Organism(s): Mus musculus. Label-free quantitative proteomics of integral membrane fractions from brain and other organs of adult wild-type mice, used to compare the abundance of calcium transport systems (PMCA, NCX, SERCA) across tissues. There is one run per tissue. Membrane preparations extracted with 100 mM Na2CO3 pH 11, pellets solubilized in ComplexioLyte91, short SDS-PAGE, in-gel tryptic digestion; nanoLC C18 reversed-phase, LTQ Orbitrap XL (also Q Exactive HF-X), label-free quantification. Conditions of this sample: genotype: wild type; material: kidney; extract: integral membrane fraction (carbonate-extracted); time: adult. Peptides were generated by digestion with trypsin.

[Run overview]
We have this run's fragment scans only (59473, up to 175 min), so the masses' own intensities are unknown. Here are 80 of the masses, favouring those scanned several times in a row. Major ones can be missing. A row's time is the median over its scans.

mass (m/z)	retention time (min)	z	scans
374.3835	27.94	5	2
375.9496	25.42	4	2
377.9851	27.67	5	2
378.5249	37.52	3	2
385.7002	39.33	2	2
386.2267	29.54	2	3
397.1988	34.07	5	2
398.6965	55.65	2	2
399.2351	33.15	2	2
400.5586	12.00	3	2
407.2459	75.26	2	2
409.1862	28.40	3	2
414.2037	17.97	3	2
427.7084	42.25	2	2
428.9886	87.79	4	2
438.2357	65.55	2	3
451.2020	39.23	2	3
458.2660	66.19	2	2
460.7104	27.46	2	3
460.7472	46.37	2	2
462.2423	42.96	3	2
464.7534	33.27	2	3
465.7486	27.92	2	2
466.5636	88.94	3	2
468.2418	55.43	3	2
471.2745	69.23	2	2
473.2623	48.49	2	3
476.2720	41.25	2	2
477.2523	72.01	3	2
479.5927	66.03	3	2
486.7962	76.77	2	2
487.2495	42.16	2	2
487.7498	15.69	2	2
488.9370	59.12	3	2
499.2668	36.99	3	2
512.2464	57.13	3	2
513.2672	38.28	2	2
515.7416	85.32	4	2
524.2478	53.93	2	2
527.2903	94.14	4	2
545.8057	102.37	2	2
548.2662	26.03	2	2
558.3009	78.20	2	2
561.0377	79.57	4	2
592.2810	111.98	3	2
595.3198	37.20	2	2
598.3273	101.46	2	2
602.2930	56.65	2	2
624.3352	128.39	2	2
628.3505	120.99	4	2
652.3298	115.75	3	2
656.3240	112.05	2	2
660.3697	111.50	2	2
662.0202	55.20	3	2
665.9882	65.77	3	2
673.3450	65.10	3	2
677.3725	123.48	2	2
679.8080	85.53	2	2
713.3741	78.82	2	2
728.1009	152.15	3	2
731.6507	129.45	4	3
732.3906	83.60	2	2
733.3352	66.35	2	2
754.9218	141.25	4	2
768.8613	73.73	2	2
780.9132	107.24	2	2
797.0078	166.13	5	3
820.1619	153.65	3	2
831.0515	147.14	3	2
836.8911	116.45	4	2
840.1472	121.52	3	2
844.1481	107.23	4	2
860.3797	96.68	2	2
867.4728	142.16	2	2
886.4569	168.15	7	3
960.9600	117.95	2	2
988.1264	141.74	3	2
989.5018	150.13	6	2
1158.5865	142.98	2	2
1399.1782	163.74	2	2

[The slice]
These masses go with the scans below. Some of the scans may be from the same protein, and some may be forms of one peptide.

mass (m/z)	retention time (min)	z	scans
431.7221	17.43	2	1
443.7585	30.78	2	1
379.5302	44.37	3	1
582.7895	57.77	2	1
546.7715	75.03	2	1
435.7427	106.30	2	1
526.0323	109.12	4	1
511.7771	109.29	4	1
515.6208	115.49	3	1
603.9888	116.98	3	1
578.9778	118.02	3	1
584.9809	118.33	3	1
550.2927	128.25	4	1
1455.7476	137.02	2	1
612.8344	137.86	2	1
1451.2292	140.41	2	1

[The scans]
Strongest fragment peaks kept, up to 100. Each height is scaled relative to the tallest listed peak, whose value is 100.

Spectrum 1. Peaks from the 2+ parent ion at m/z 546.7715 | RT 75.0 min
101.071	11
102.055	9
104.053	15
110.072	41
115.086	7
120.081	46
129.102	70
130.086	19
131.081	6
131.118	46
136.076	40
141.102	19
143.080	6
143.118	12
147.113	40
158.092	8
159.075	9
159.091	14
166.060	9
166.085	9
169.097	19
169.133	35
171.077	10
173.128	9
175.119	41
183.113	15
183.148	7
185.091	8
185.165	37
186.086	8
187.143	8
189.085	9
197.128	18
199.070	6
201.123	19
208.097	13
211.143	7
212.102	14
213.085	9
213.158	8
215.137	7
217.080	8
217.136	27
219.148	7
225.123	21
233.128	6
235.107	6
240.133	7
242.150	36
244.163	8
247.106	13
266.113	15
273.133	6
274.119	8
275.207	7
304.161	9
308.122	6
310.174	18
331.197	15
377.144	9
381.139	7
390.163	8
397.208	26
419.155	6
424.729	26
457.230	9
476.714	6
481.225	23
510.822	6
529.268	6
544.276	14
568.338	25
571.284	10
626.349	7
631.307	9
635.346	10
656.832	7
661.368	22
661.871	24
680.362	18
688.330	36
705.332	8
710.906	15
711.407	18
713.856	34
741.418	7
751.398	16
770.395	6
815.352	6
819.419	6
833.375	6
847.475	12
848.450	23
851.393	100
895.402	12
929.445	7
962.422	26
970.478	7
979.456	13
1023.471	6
Sequence: IQYGSFSYK, 0.99
Matched peaks:
851.39	y7
129.10	y1-H2O
120.08	imm. F
147.11	y1
136.08	imm. Y
242.15	b2
688.33	y6
397.21	y3
962.42	y8-NH3
481.23	y8-H2O^2+
225.12	b2-NH3
130.09	y1-NH3
310.17	y2
544.28	y4
979.46	y8
101.07	imm. Q
631.31	y5
308.12	YGS internal
833.38	y7-H2O

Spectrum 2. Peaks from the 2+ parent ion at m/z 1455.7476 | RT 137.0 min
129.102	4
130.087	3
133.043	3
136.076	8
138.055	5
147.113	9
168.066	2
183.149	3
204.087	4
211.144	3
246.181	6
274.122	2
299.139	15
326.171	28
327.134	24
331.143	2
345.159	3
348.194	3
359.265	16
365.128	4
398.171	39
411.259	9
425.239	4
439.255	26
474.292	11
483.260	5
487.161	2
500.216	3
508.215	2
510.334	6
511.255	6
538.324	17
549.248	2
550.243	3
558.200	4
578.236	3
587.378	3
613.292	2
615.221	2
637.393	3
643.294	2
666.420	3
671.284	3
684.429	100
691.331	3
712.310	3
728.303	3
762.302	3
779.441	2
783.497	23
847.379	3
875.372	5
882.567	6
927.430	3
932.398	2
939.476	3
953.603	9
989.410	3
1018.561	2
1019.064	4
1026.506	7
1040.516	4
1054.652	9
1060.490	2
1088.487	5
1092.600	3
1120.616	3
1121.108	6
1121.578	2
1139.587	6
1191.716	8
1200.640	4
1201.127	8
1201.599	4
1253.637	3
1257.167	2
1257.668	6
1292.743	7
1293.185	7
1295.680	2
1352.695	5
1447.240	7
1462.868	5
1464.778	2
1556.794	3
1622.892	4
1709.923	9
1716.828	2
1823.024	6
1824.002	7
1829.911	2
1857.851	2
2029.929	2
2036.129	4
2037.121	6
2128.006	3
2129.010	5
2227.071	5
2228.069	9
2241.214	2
Sequence: YYALC[Carbamidomethyl]GFGGVLSC[Carbamidomethyl]GLTHTAVVPLDLVK, 0.99
Matched peaks:
684.43	y6
398.17	b3
326.17	PLD internal
439.26	PLDL internal
327.13	b2
783.50	y7
538.32	PLDLV internal
359.27	y3
299.14	a2
474.29	y4
1709.92	y16
2228.07	b21 M+1
147.11	y1
1054.65	y10
953.60	y9
1191.72	y11
136.08	imm. Y
1447.24	precursor-NH3^2+
1823.02	y17
246.18	y2
2037.12	y20 M+1
882.57	y8
1121.11	y22^2+ M+1
511.26	b4
2129.01	b20 M+1
483.26	a4
2227.07	b21
1462.87	y14
1088.49	b10
875.37	b7
365.13	C[Carbamidomethyl]GF internal
1622.89	y15
1019.06	y20^2+ M+1
2036.13	y20
425.24	VPLD internal
129.10	y1-H2O
847.38	a7
345.16	ALC[Carbamidomethyl] internal
671.28	b5
133.04	imm. C(cam)
1120.62	y22^2+
183.15	PL-CO internal
587.38	y5
2128.01	b20
211.14	PL internal
348.19	YAL internal
989.41	b9
666.42	y6-H2O
130.09	y1-NH3
728.30	b6
1018.56	y20^2+
274.12	LC[Carbamidomethyl] internal
1257.17	y24^2+
331.14	LC[Carbamidomethyl]G internal
1060.49	a10
643.29	a5
932.40	b8

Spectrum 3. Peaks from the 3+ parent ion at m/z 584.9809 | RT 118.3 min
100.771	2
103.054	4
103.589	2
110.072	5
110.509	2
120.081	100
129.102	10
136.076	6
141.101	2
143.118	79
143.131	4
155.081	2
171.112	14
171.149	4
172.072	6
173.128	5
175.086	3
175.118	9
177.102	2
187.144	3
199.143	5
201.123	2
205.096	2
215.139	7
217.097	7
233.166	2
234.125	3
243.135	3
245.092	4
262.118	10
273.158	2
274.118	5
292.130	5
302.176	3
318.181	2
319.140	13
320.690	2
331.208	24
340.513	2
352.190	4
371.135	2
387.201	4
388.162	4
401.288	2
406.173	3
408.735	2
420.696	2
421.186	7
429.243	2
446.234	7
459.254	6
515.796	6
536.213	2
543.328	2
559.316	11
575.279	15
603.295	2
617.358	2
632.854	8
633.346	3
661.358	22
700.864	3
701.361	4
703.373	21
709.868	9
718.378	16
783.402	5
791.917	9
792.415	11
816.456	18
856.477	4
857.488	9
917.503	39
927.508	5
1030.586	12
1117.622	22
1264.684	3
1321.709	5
Sequence: GIFNGFSITLKEDGVR, 0.99
Matched peaks:
120.08	imm. F
143.12	a2
917.50	y8
331.21	y3
1117.62	y10
661.36	y12^2+
703.37	y6
816.46	y7
718.38	y13^2+
575.28	y5
171.11	b2
319.14	FNG internal
1030.59	y9
559.32	y10^2+
792.42	y14^2+ M+1
262.12	FN internal
791.92	y14^2+
175.12	y1
709.87	y13-NH3^2+
632.85	y11^2+
446.23	y4
215.14	IT internal
459.25	y8^2+
515.80	y9^2+
172.07	NG internal
274.12	GFS-H2O internal
783.40	y14-NH3^2+
292.13	GFS internal
1321.71	y12
173.13	SI-CO internal
352.19	y6^2+
1264.68	y11
406.17	NGFS internal
187.14	IT-CO internal
234.13	FN-CO internal
318.18	b3
177.10	GF-CO internal
408.74	y7^2+
201.12	SI internal
205.10	GF internal

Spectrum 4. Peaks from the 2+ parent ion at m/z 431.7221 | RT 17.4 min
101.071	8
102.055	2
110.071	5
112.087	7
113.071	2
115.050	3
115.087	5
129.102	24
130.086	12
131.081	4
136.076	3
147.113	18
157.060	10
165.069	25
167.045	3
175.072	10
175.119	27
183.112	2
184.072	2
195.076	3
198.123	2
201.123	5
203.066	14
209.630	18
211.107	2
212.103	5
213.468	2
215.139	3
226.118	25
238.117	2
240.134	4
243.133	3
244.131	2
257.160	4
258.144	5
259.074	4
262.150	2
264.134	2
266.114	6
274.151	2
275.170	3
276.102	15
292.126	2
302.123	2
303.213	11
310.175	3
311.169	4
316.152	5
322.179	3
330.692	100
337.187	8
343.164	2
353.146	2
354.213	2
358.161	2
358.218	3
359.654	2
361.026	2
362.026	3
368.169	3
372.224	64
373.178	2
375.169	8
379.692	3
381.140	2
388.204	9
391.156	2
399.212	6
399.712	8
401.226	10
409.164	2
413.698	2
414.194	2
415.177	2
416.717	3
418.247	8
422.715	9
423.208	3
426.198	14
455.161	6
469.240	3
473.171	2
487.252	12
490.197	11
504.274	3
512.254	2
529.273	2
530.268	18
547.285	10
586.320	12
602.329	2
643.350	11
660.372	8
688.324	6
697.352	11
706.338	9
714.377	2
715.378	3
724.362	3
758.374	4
Sequence: SDLESRR, 0.99
Matched peaks:
330.69	y5^2+
175.12	y1
530.27	y4-NH3
203.07	b2
643.35	y5-NH3
547.29	y4
175.07	a2
401.23	y3-NH3
388.20	y6^2+
422.72	precursor-H2O^2+
660.37	y5
418.25	y3
112.09	imm. R-NH3
688.32	b6
316.15	b3
758.37	y6-NH3
423.21	precursor-NH3^2+
322.18	y5-NH3^2+
379.69	y6-NH3^2+
102.06	imm. E
358.16	DLE internal
274.15	y4^2+

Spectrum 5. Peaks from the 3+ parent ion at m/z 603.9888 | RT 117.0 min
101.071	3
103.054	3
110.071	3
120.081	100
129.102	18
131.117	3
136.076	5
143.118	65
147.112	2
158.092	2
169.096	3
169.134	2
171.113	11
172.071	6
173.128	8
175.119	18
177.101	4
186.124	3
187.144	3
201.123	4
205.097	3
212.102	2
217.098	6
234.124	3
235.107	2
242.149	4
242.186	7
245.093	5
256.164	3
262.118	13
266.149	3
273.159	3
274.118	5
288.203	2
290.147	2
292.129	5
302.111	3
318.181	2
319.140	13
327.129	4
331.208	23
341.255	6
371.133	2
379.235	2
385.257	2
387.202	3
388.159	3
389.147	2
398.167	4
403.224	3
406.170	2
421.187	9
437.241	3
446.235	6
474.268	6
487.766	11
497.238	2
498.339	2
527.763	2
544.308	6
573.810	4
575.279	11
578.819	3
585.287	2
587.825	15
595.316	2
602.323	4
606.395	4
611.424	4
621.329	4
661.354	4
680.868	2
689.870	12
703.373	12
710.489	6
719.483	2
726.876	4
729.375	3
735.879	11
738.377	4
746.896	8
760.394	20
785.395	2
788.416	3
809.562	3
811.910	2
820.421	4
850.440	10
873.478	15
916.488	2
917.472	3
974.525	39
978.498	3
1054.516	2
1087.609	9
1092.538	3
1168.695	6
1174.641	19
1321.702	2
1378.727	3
Compared with scan 3, the neutral mass is about 57.02 Da heavier. The peaks in common include scan 3's b2, b3, y1, y3, y4 and y5. Moved by the same mass, divided by the ion's charge: that scan's y6 to 760.39, y7 to 873.48, y7^2+ to 437.24, y8 to 974.53, y8^2+ to 487.77.
Sequence: GIFNGFSITLK[Carbamidomethyl]EDGVR, 0.75
Matched peaks:
120.08	imm. F
143.12	a2
974.53	y8
331.21	y3
760.39	y6
1174.64	y10
175.12	y1
587.83	y10^2+
873.48	y7
319.14	FNG internal
262.12	FN internal
689.87	y12^2+
171.11	b2
575.28	y5
487.77	y8^2+
1087.61	y9
746.90	y13^2+
173.13	SI-CO internal
446.24	y4
217.10	FS-H2O internal
172.07	NG internal
544.31	y9^2+
274.12	GFS-H2O internal
292.13	GFS internal
177.10	GF-CO internal
661.35	y11^2+
201.12	SI internal
738.38	y13-NH3^2+
820.42	y14^2+
205.10	GF internal
437.24	y7^2+
1378.73	y12
234.12	FN-CO internal
578.82	y10-H2O^2+
406.17	NGFS internal
158.09	y1-NH3
235.11	FS internal
680.87	y12-H2O^2+
811.91	y14-NH3^2+
1321.70	y11
318.18	b3

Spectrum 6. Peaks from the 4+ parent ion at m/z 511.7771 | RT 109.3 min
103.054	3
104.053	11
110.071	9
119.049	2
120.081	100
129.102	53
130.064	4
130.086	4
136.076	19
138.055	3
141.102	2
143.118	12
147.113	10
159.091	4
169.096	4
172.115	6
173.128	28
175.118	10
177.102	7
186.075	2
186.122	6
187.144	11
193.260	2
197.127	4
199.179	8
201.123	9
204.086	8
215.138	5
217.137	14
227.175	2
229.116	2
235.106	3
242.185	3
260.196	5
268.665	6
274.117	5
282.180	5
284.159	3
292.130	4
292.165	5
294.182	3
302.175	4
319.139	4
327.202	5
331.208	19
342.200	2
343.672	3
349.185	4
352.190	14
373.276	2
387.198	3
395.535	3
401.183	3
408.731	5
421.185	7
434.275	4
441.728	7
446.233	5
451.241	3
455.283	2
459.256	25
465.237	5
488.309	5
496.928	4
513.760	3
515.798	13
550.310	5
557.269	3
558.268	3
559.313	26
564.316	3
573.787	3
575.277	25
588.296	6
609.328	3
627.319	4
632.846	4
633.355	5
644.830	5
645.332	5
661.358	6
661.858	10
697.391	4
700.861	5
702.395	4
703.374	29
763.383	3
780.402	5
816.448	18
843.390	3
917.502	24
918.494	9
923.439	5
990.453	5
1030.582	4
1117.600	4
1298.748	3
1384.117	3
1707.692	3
Compared with scan 3, this peptide measures about 291.16 Da heavier. Recurring here: that scan's y7^2+, y8, y8^2+, y9, y9^2+, y10^2+, y11^2+ and y12^2+.
Sequence: YKGIFNGFSITLKEDGVR, 0.99
Matched peaks:
120.08	imm. F
703.37	y6
173.13	SI-CO internal
559.31	y10^2+
575.28	y5
459.26	y8^2+
917.50	y8
136.08	imm. Y
331.21	y3
816.45	y7
352.19	y6^2+
515.80	y9^2+
187.14	IT-CO internal
175.12	y1
661.86	y12^2+ M+1
201.12	SI internal
661.36	y12^2+
186.12	KG internal
408.73	y7^2+
780.40	b7
446.23	y4
550.31	y10-H2O^2+
274.12	GFS-H2O internal
215.14	IT internal
292.17	b2
319.14	FNG internal
1030.58	y9
632.85	y11^2+
349.19	b3
197.13	IT-H2O internal
292.13	GFS internal
763.38	b7-NH3
235.11	FS internal
242.19	LK internal
557.27	y5-H2O
343.67	y6-NH3^2+

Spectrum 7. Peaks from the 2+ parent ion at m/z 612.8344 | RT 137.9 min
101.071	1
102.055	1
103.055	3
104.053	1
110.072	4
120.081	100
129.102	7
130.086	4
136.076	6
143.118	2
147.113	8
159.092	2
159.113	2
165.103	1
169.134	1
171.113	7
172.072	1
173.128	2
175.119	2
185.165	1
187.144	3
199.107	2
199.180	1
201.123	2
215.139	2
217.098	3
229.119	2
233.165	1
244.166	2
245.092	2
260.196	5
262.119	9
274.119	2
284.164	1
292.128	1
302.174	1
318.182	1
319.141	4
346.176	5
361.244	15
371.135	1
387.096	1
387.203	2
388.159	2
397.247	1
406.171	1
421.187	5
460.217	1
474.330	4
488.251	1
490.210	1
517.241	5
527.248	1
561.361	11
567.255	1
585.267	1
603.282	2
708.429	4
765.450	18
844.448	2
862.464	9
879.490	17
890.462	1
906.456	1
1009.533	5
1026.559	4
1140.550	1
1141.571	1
Sequence: [Formyl]-GIFNGFSITLK, 0.90
Matched peaks:
120.08	imm. F
765.45	y7
879.49	y8
361.24	y3
561.36	y5
262.12	FN internal
862.46	y8-NH3
147.11	y1
129.10	y1-H2O
171.11	a2
346.18	b3
260.20	y2
517.24	b5
1009.53	y9-NH3
708.43	y6
130.09	y1-NH3
1026.56	y9
319.14	FNG internal
474.33	y4
187.14	IT-CO internal
199.11	b2
201.12	SI internal
215.14	IT internal
274.12	GFS-H2O internal
173.13	SI-CO internal
292.13	GFS internal
172.07	NG internal
318.18	a3
460.22	b4
406.17	NGFS internal

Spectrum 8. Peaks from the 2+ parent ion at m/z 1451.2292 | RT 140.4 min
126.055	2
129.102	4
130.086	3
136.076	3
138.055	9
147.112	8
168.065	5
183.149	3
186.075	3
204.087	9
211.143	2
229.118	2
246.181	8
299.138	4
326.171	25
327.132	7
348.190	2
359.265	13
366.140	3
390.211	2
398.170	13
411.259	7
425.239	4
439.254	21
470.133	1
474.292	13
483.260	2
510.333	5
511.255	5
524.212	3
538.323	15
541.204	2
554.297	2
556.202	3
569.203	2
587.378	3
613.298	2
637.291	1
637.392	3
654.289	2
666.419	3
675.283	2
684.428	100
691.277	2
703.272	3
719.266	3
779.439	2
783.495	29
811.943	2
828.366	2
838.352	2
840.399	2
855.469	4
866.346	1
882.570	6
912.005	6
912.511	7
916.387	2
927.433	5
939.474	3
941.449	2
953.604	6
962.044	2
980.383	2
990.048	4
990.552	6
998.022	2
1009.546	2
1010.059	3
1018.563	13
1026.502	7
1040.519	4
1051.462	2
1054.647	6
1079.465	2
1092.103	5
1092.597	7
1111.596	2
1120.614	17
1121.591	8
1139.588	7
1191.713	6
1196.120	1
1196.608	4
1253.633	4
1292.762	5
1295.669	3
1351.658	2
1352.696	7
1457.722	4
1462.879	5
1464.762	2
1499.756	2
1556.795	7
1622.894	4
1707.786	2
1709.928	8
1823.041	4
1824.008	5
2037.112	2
Relative to scan 2, this peptide measures about 9.04 Da lighter. Shared peaks include scan 2's y10, y11, y14, y15, y16, y17, y20^2+ and y22^2+. Shifted by that mass: scan 2's b6 to 719.27, b7 to 866.35, b9 to 980.38, b10 to 1079.47.
Sequence: YYALC[Trioxidation]GFGGVLSC[Carbamidomethyl]GLTHTAVVPLDLVK, 0.90
Matched peaks:
684.43	y6
783.50	y7
326.17	PLD internal
439.25	PLDL internal
1120.61	y22^2+
538.32	PLDLV internal
474.29	y4
359.27	y3
398.17	b3
1018.56	y20^2+
147.11	y1
246.18	y2
1709.93	y16
1092.60	y21^2+ M+1
912.51	y17^2+ M+1
327.13	b2
1191.71	y11
1054.65	y10
990.55	y19^2+ M+1
882.57	y8
953.60	y9
912.01	y17^2+
1292.76	y12
1462.88	y14
1092.10	y21^2+
511.26	b4
855.47	y16^2+
1622.89	y15
129.10	y1-H2O
299.14	a2
990.05	y19^2+
1823.04	y17
425.24	VPLD internal
719.27	b6
136.08	imm. Y
666.42	y6-H2O
1010.06	y20-NH3^2+
130.09	y1-NH3
587.38	y5
183.15	PL-CO internal
1111.60	y22-H2O^2+
211.14	PL internal
1009.55	y20-H2O^2+
811.94	y15^2+
691.28	a6
229.12	LD internal
1051.46	a10
483.26	a4
1079.47	b10
348.19	YAL internal
980.38	b9
866.35	b7
1196.12	y23^2+

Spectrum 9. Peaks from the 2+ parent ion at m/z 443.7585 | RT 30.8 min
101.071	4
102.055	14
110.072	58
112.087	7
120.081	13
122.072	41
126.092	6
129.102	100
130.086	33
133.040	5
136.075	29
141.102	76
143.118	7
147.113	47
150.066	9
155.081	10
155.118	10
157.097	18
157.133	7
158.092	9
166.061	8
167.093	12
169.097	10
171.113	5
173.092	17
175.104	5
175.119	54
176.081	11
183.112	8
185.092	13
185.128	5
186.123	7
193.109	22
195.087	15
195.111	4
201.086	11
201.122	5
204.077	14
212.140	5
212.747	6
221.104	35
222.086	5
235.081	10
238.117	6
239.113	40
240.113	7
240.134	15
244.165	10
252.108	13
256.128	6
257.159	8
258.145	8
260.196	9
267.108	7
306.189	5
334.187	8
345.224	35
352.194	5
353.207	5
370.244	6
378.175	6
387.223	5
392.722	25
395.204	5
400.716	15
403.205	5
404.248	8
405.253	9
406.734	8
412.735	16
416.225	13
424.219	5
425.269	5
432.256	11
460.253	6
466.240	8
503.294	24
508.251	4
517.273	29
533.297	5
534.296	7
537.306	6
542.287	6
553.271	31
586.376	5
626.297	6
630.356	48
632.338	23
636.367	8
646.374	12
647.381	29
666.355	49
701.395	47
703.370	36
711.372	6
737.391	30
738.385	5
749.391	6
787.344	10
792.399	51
Sequence: KQIDNLR, 0.65
Matched peaks:
175.12	y1
630.36	y5
517.27	y4
240.13	b2-NH3
158.09	y1-NH3
257.16	b2
112.09	imm. R-NH3
370.24	b3
101.07	imm. Q

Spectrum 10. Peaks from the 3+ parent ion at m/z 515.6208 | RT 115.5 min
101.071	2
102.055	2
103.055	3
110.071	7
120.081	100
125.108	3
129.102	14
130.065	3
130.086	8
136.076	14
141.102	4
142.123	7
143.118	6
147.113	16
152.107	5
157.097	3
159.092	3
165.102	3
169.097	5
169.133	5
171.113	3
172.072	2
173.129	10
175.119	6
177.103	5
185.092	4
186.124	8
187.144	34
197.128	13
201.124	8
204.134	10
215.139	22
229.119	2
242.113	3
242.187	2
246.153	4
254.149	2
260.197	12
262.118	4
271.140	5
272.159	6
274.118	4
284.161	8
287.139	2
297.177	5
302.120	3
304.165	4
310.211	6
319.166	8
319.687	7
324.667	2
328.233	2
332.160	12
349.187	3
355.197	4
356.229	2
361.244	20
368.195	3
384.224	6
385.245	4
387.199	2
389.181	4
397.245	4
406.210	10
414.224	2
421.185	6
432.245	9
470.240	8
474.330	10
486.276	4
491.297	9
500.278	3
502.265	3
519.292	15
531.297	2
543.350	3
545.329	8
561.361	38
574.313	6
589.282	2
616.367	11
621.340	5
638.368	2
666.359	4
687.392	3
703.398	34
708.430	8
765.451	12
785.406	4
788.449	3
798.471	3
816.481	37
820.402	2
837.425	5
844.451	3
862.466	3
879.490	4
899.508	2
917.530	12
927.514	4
Sequence: [Carbamidomethyl]-YKGIFNGFSITLK, 0.40 / YK[Carbamidomethyl]GIFNGFSITLK, 0.35
These differ only in where the modification sits.
Matched peaks, assuming the first:
120.08	imm. F
561.36	y5
361.24	y3
147.11	y1
519.29	b4
129.10	y1-H2O
136.08	imm. Y
765.45	y7
332.16	b2-NH3
260.20	y2
474.33	y4
406.21	b3
491.30	a4
130.09	y1-NH3
708.43	y6
837.43	b7
389.18	b3-NH3
666.36	b5
879.49	y8
349.19	b2
543.35	y5-H2O
862.47	y8-NH3
502.27	b4-NH3
638.37	a5
820.40	b7-NH3
242.19	y2-H2O

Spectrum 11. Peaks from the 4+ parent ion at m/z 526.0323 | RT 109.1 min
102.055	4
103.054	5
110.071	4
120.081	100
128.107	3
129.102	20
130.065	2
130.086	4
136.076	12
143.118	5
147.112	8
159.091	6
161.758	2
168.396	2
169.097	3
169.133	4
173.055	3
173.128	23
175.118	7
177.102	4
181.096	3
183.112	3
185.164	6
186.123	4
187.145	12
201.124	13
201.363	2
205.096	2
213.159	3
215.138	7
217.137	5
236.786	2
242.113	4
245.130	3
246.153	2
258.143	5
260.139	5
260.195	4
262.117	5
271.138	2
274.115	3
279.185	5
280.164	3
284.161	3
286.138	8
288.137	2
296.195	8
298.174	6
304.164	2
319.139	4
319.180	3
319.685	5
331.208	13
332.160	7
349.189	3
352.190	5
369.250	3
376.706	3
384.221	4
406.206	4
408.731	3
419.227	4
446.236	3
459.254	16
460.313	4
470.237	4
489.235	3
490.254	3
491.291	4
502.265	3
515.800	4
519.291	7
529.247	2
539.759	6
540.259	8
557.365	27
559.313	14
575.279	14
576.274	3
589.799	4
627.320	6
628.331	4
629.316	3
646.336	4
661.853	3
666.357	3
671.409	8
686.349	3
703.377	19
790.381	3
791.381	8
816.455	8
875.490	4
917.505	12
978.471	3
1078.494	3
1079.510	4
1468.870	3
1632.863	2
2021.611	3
Sequence: [Carbamidomethyl]-YKGIFNGFSITLKEDGVR, 0.45 / YK[Carbamidomethyl]GIFNGFSITLKEDGVR, 0.30
These differ only in where the modification sits.
Matched peaks, assuming the first:
120.08	imm. F
173.13	SI-CO internal
703.38	y6
459.25	y8^2+
559.31	y10^2+
575.28	y5
331.21	y3
201.12	SI internal
917.51	y8
136.08	imm. Y
187.15	IT-CO internal
816.46	y7
332.16	b2-NH3
175.12	y1
519.29	b4
215.14	IT internal
352.19	y6^2+
258.14	KE internal
262.12	FN internal
406.21	b3
102.06	imm. E
186.12	KG internal
515.80	y9^2+
177.10	GF-CO internal
319.14	FNG internal
173.06	DG internal
502.27	b4-NH3
446.24	y4
349.19	b2
686.35	y6-NH3
666.36	b5
408.73	y7^2+
183.11	SI-H2O internal
205.10	GF internal

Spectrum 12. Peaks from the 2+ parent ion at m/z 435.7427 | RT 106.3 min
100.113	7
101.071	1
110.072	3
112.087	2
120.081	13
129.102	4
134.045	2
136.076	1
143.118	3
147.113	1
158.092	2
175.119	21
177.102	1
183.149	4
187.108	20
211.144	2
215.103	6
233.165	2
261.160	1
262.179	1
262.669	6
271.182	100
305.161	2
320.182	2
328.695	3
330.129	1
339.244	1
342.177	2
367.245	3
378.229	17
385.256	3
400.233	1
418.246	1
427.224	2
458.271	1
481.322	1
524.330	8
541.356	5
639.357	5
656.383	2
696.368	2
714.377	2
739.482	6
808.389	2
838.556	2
Sequence: not identified

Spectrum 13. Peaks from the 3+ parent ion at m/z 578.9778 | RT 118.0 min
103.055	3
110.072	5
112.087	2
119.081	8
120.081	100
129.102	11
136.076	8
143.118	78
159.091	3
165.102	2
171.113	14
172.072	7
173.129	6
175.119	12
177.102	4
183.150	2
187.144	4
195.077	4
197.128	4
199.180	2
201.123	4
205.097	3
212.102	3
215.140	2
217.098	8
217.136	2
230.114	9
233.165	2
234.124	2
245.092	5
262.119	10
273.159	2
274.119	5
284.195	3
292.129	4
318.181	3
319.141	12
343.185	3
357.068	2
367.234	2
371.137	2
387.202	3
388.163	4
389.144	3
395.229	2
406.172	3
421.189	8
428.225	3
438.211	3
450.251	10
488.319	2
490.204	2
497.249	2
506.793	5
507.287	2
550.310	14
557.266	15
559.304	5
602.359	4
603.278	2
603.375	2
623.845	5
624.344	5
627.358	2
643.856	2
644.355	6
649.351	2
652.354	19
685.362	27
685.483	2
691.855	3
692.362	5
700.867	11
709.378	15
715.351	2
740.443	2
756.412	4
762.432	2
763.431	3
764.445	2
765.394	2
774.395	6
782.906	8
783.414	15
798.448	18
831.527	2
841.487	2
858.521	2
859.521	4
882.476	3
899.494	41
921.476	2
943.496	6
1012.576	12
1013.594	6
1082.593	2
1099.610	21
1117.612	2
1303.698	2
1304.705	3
Sequence: no reliable match

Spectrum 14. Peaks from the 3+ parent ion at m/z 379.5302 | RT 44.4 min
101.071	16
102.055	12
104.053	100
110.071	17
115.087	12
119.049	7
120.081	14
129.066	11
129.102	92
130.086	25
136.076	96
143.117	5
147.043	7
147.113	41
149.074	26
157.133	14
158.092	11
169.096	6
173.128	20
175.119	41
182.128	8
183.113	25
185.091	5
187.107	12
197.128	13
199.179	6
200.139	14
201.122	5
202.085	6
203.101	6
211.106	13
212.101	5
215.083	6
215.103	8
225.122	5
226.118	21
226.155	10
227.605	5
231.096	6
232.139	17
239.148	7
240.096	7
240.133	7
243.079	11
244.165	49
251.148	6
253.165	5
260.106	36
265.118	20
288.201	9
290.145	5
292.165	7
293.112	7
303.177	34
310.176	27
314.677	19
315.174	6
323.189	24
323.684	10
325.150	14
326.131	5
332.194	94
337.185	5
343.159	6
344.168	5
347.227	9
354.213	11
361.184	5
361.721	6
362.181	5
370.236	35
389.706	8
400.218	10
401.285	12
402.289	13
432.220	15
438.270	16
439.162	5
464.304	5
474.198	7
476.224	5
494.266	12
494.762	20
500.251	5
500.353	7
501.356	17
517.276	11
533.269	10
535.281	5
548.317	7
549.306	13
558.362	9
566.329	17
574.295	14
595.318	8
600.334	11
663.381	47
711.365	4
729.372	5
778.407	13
Sequence: MQVDPQKYK, 0.99
Matched peaks:
104.05	imm. M
136.08	imm. Y
332.19	y5^2+
129.10	y1-H2O
663.38	y5
147.11	y1
260.11	b2
310.18	y2
130.09	y1-NH3
494.76	y8-NH3^2+
566.33	y4
438.27	y3
101.07	imm. Q
549.31	y4-NH3
778.41	y6
494.27	y8-H2O^2+
243.08	b2-NH3
354.21	PQK internal
517.28	PQKY internal
323.68	y5-NH3^2+
389.71	y6^2+
548.32	y4-H2O
474.20	b4
292.17	y2-H2O
343.16	QVD internal

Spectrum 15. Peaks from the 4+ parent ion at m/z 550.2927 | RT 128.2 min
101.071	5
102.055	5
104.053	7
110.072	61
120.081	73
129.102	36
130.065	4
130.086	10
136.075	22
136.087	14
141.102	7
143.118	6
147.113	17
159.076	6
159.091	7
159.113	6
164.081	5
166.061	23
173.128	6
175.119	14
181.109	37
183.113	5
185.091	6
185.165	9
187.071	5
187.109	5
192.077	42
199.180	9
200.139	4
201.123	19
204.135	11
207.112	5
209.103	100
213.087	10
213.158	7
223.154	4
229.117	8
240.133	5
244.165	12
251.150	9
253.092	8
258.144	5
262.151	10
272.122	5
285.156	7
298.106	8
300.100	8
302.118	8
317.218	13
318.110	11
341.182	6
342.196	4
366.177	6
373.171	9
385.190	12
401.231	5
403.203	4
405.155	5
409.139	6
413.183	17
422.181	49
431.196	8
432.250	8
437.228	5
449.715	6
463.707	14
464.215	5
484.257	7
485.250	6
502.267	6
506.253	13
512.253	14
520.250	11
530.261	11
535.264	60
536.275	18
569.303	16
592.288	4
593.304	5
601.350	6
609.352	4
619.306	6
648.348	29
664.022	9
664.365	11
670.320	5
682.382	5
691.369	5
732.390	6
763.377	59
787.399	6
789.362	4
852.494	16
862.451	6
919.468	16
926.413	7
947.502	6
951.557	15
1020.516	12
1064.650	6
Sequence: AHPDKDWFHLVGLLHDLGK, 0.99
Matched peaks:
209.10	b2
120.08	imm. F
110.07	imm. H
181.11	a2
129.10	y1-H2O
147.11	y1
569.30	y5
852.49	y8
951.56	y9
317.22	y3
204.14	y2
130.09	y1-NH3
664.02	y17^3+
432.25	y4
159.09	imm. W
285.16	y5^2+
601.35	y11^2+
1064.65	y10
366.18	LHD internal
159.11	y3^2+
341.18	PDK internal
682.38	y6
187.11	y2-NH3
789.36	PDKDWF internal

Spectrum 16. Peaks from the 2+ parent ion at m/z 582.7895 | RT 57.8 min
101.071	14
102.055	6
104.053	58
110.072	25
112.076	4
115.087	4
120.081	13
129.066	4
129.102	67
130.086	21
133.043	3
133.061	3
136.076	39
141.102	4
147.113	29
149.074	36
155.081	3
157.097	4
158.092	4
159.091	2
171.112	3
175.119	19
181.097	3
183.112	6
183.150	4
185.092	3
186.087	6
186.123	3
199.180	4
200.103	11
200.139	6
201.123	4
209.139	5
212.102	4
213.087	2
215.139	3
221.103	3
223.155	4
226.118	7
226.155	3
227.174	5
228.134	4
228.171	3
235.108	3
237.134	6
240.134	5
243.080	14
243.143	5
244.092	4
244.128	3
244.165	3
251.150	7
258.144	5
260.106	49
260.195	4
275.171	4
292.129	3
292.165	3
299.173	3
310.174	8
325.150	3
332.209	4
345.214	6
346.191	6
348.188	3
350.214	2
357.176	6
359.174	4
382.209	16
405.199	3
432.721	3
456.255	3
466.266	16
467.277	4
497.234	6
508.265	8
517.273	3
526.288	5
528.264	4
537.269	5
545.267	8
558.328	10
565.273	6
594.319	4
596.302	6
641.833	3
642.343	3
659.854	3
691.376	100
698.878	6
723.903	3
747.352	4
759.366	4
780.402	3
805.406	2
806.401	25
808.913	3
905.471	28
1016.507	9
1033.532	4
Compared with scan 14, this peptide measures about 28.00 Da heavier. The peaks in common include scan 14's b2, y1 and y2. Shifted by that mass, divided by the ion's charge: scan 14's y3 to 466.27, y4 to 594.32, y5 to 691.38, y5^2+ to 346.19, y6 to 806.40.
Sequence: MQVDPQK[Formyl]YK, 0.90
Matched peaks:
691.38	y5
129.10	y1-H2O
104.05	imm. M
260.11	b2
136.08	imm. Y
147.11	y1
905.47	y7
806.40	y6
130.09	y1-NH3
466.27	y3
382.21	PQK[Formyl] internal
101.07	imm. Q
243.08	b2-NH3
1016.51	y8-NH3
508.27	y8-H2O^2+
310.17	y2
226.12	PQ internal
346.19	y5^2+
497.23	DPQK[Formyl] internal
200.14	QV-CO internal
1033.53	y8
594.32	y4
228.13	QV internal
359.17	b3
185.09	DP-CO internal
292.17	y2-H2O
517.27	y8^2+
213.09	DP internal

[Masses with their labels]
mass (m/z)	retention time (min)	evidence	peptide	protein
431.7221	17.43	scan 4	SDLESRR	Rab2a (or a close relative)
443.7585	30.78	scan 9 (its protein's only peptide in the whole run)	KQIDNLR (uncertain)	Trappc6b, if the peptide is right (rests on one peptide)
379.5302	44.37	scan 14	MQVDPQKYK	Slc25a3
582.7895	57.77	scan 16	MQVDPQK[Formyl]YK	Slc25a3
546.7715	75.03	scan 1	IQYGSFSYK	Miox
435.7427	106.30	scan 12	unknown	-
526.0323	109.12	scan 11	[Carbamidomethyl]-YKGIFNGFSITLKEDGVR (only a guess)	Slc25a3, if the peptide is right
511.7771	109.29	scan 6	YKGIFNGFSITLKEDGVR	Slc25a3
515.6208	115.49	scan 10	[Carbamidomethyl]-YKGIFNGFSITLK (only a guess)	Slc25a3, if the peptide is right
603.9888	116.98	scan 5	GIFNGFSITLK[Carbamidomethyl]EDGVR (uncertain)	Slc25a3, if the peptide is right
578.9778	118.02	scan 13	unknown	-
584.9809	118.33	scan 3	GIFNGFSITLKEDGVR	Slc25a3
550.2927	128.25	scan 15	AHPDKDWFHLVGLLHDLGK	Miox
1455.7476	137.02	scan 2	YYALC[Carbamidomethyl]GFGGVLSC[Carbamidomethyl]GLTHTAVVPLDLVK	Slc25a3
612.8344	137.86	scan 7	[Formyl]-GIFNGFSITLK	Slc25a3
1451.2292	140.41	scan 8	YYALC[Trioxidation]GFGGVLSC[Carbamidomethyl]GLTHTAVVPLDLVK	Slc25a3

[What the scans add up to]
- Scans 1 and 15: 2 peptides of Inositol oxygenase (Miox, Q9QXN5). These scans cover residues 61-69 and 109-127 of its 285 residues.
- Scans 2, 3, 6, 7, 8, 14 and 16: 5 peptides of Solute carrier family 25 member 3 (Slc25a3, Q8VEM8). These scans cover residues 59-85 and 88-112 of its 357 residues. Scans 5, 10 and 11 may belong here too.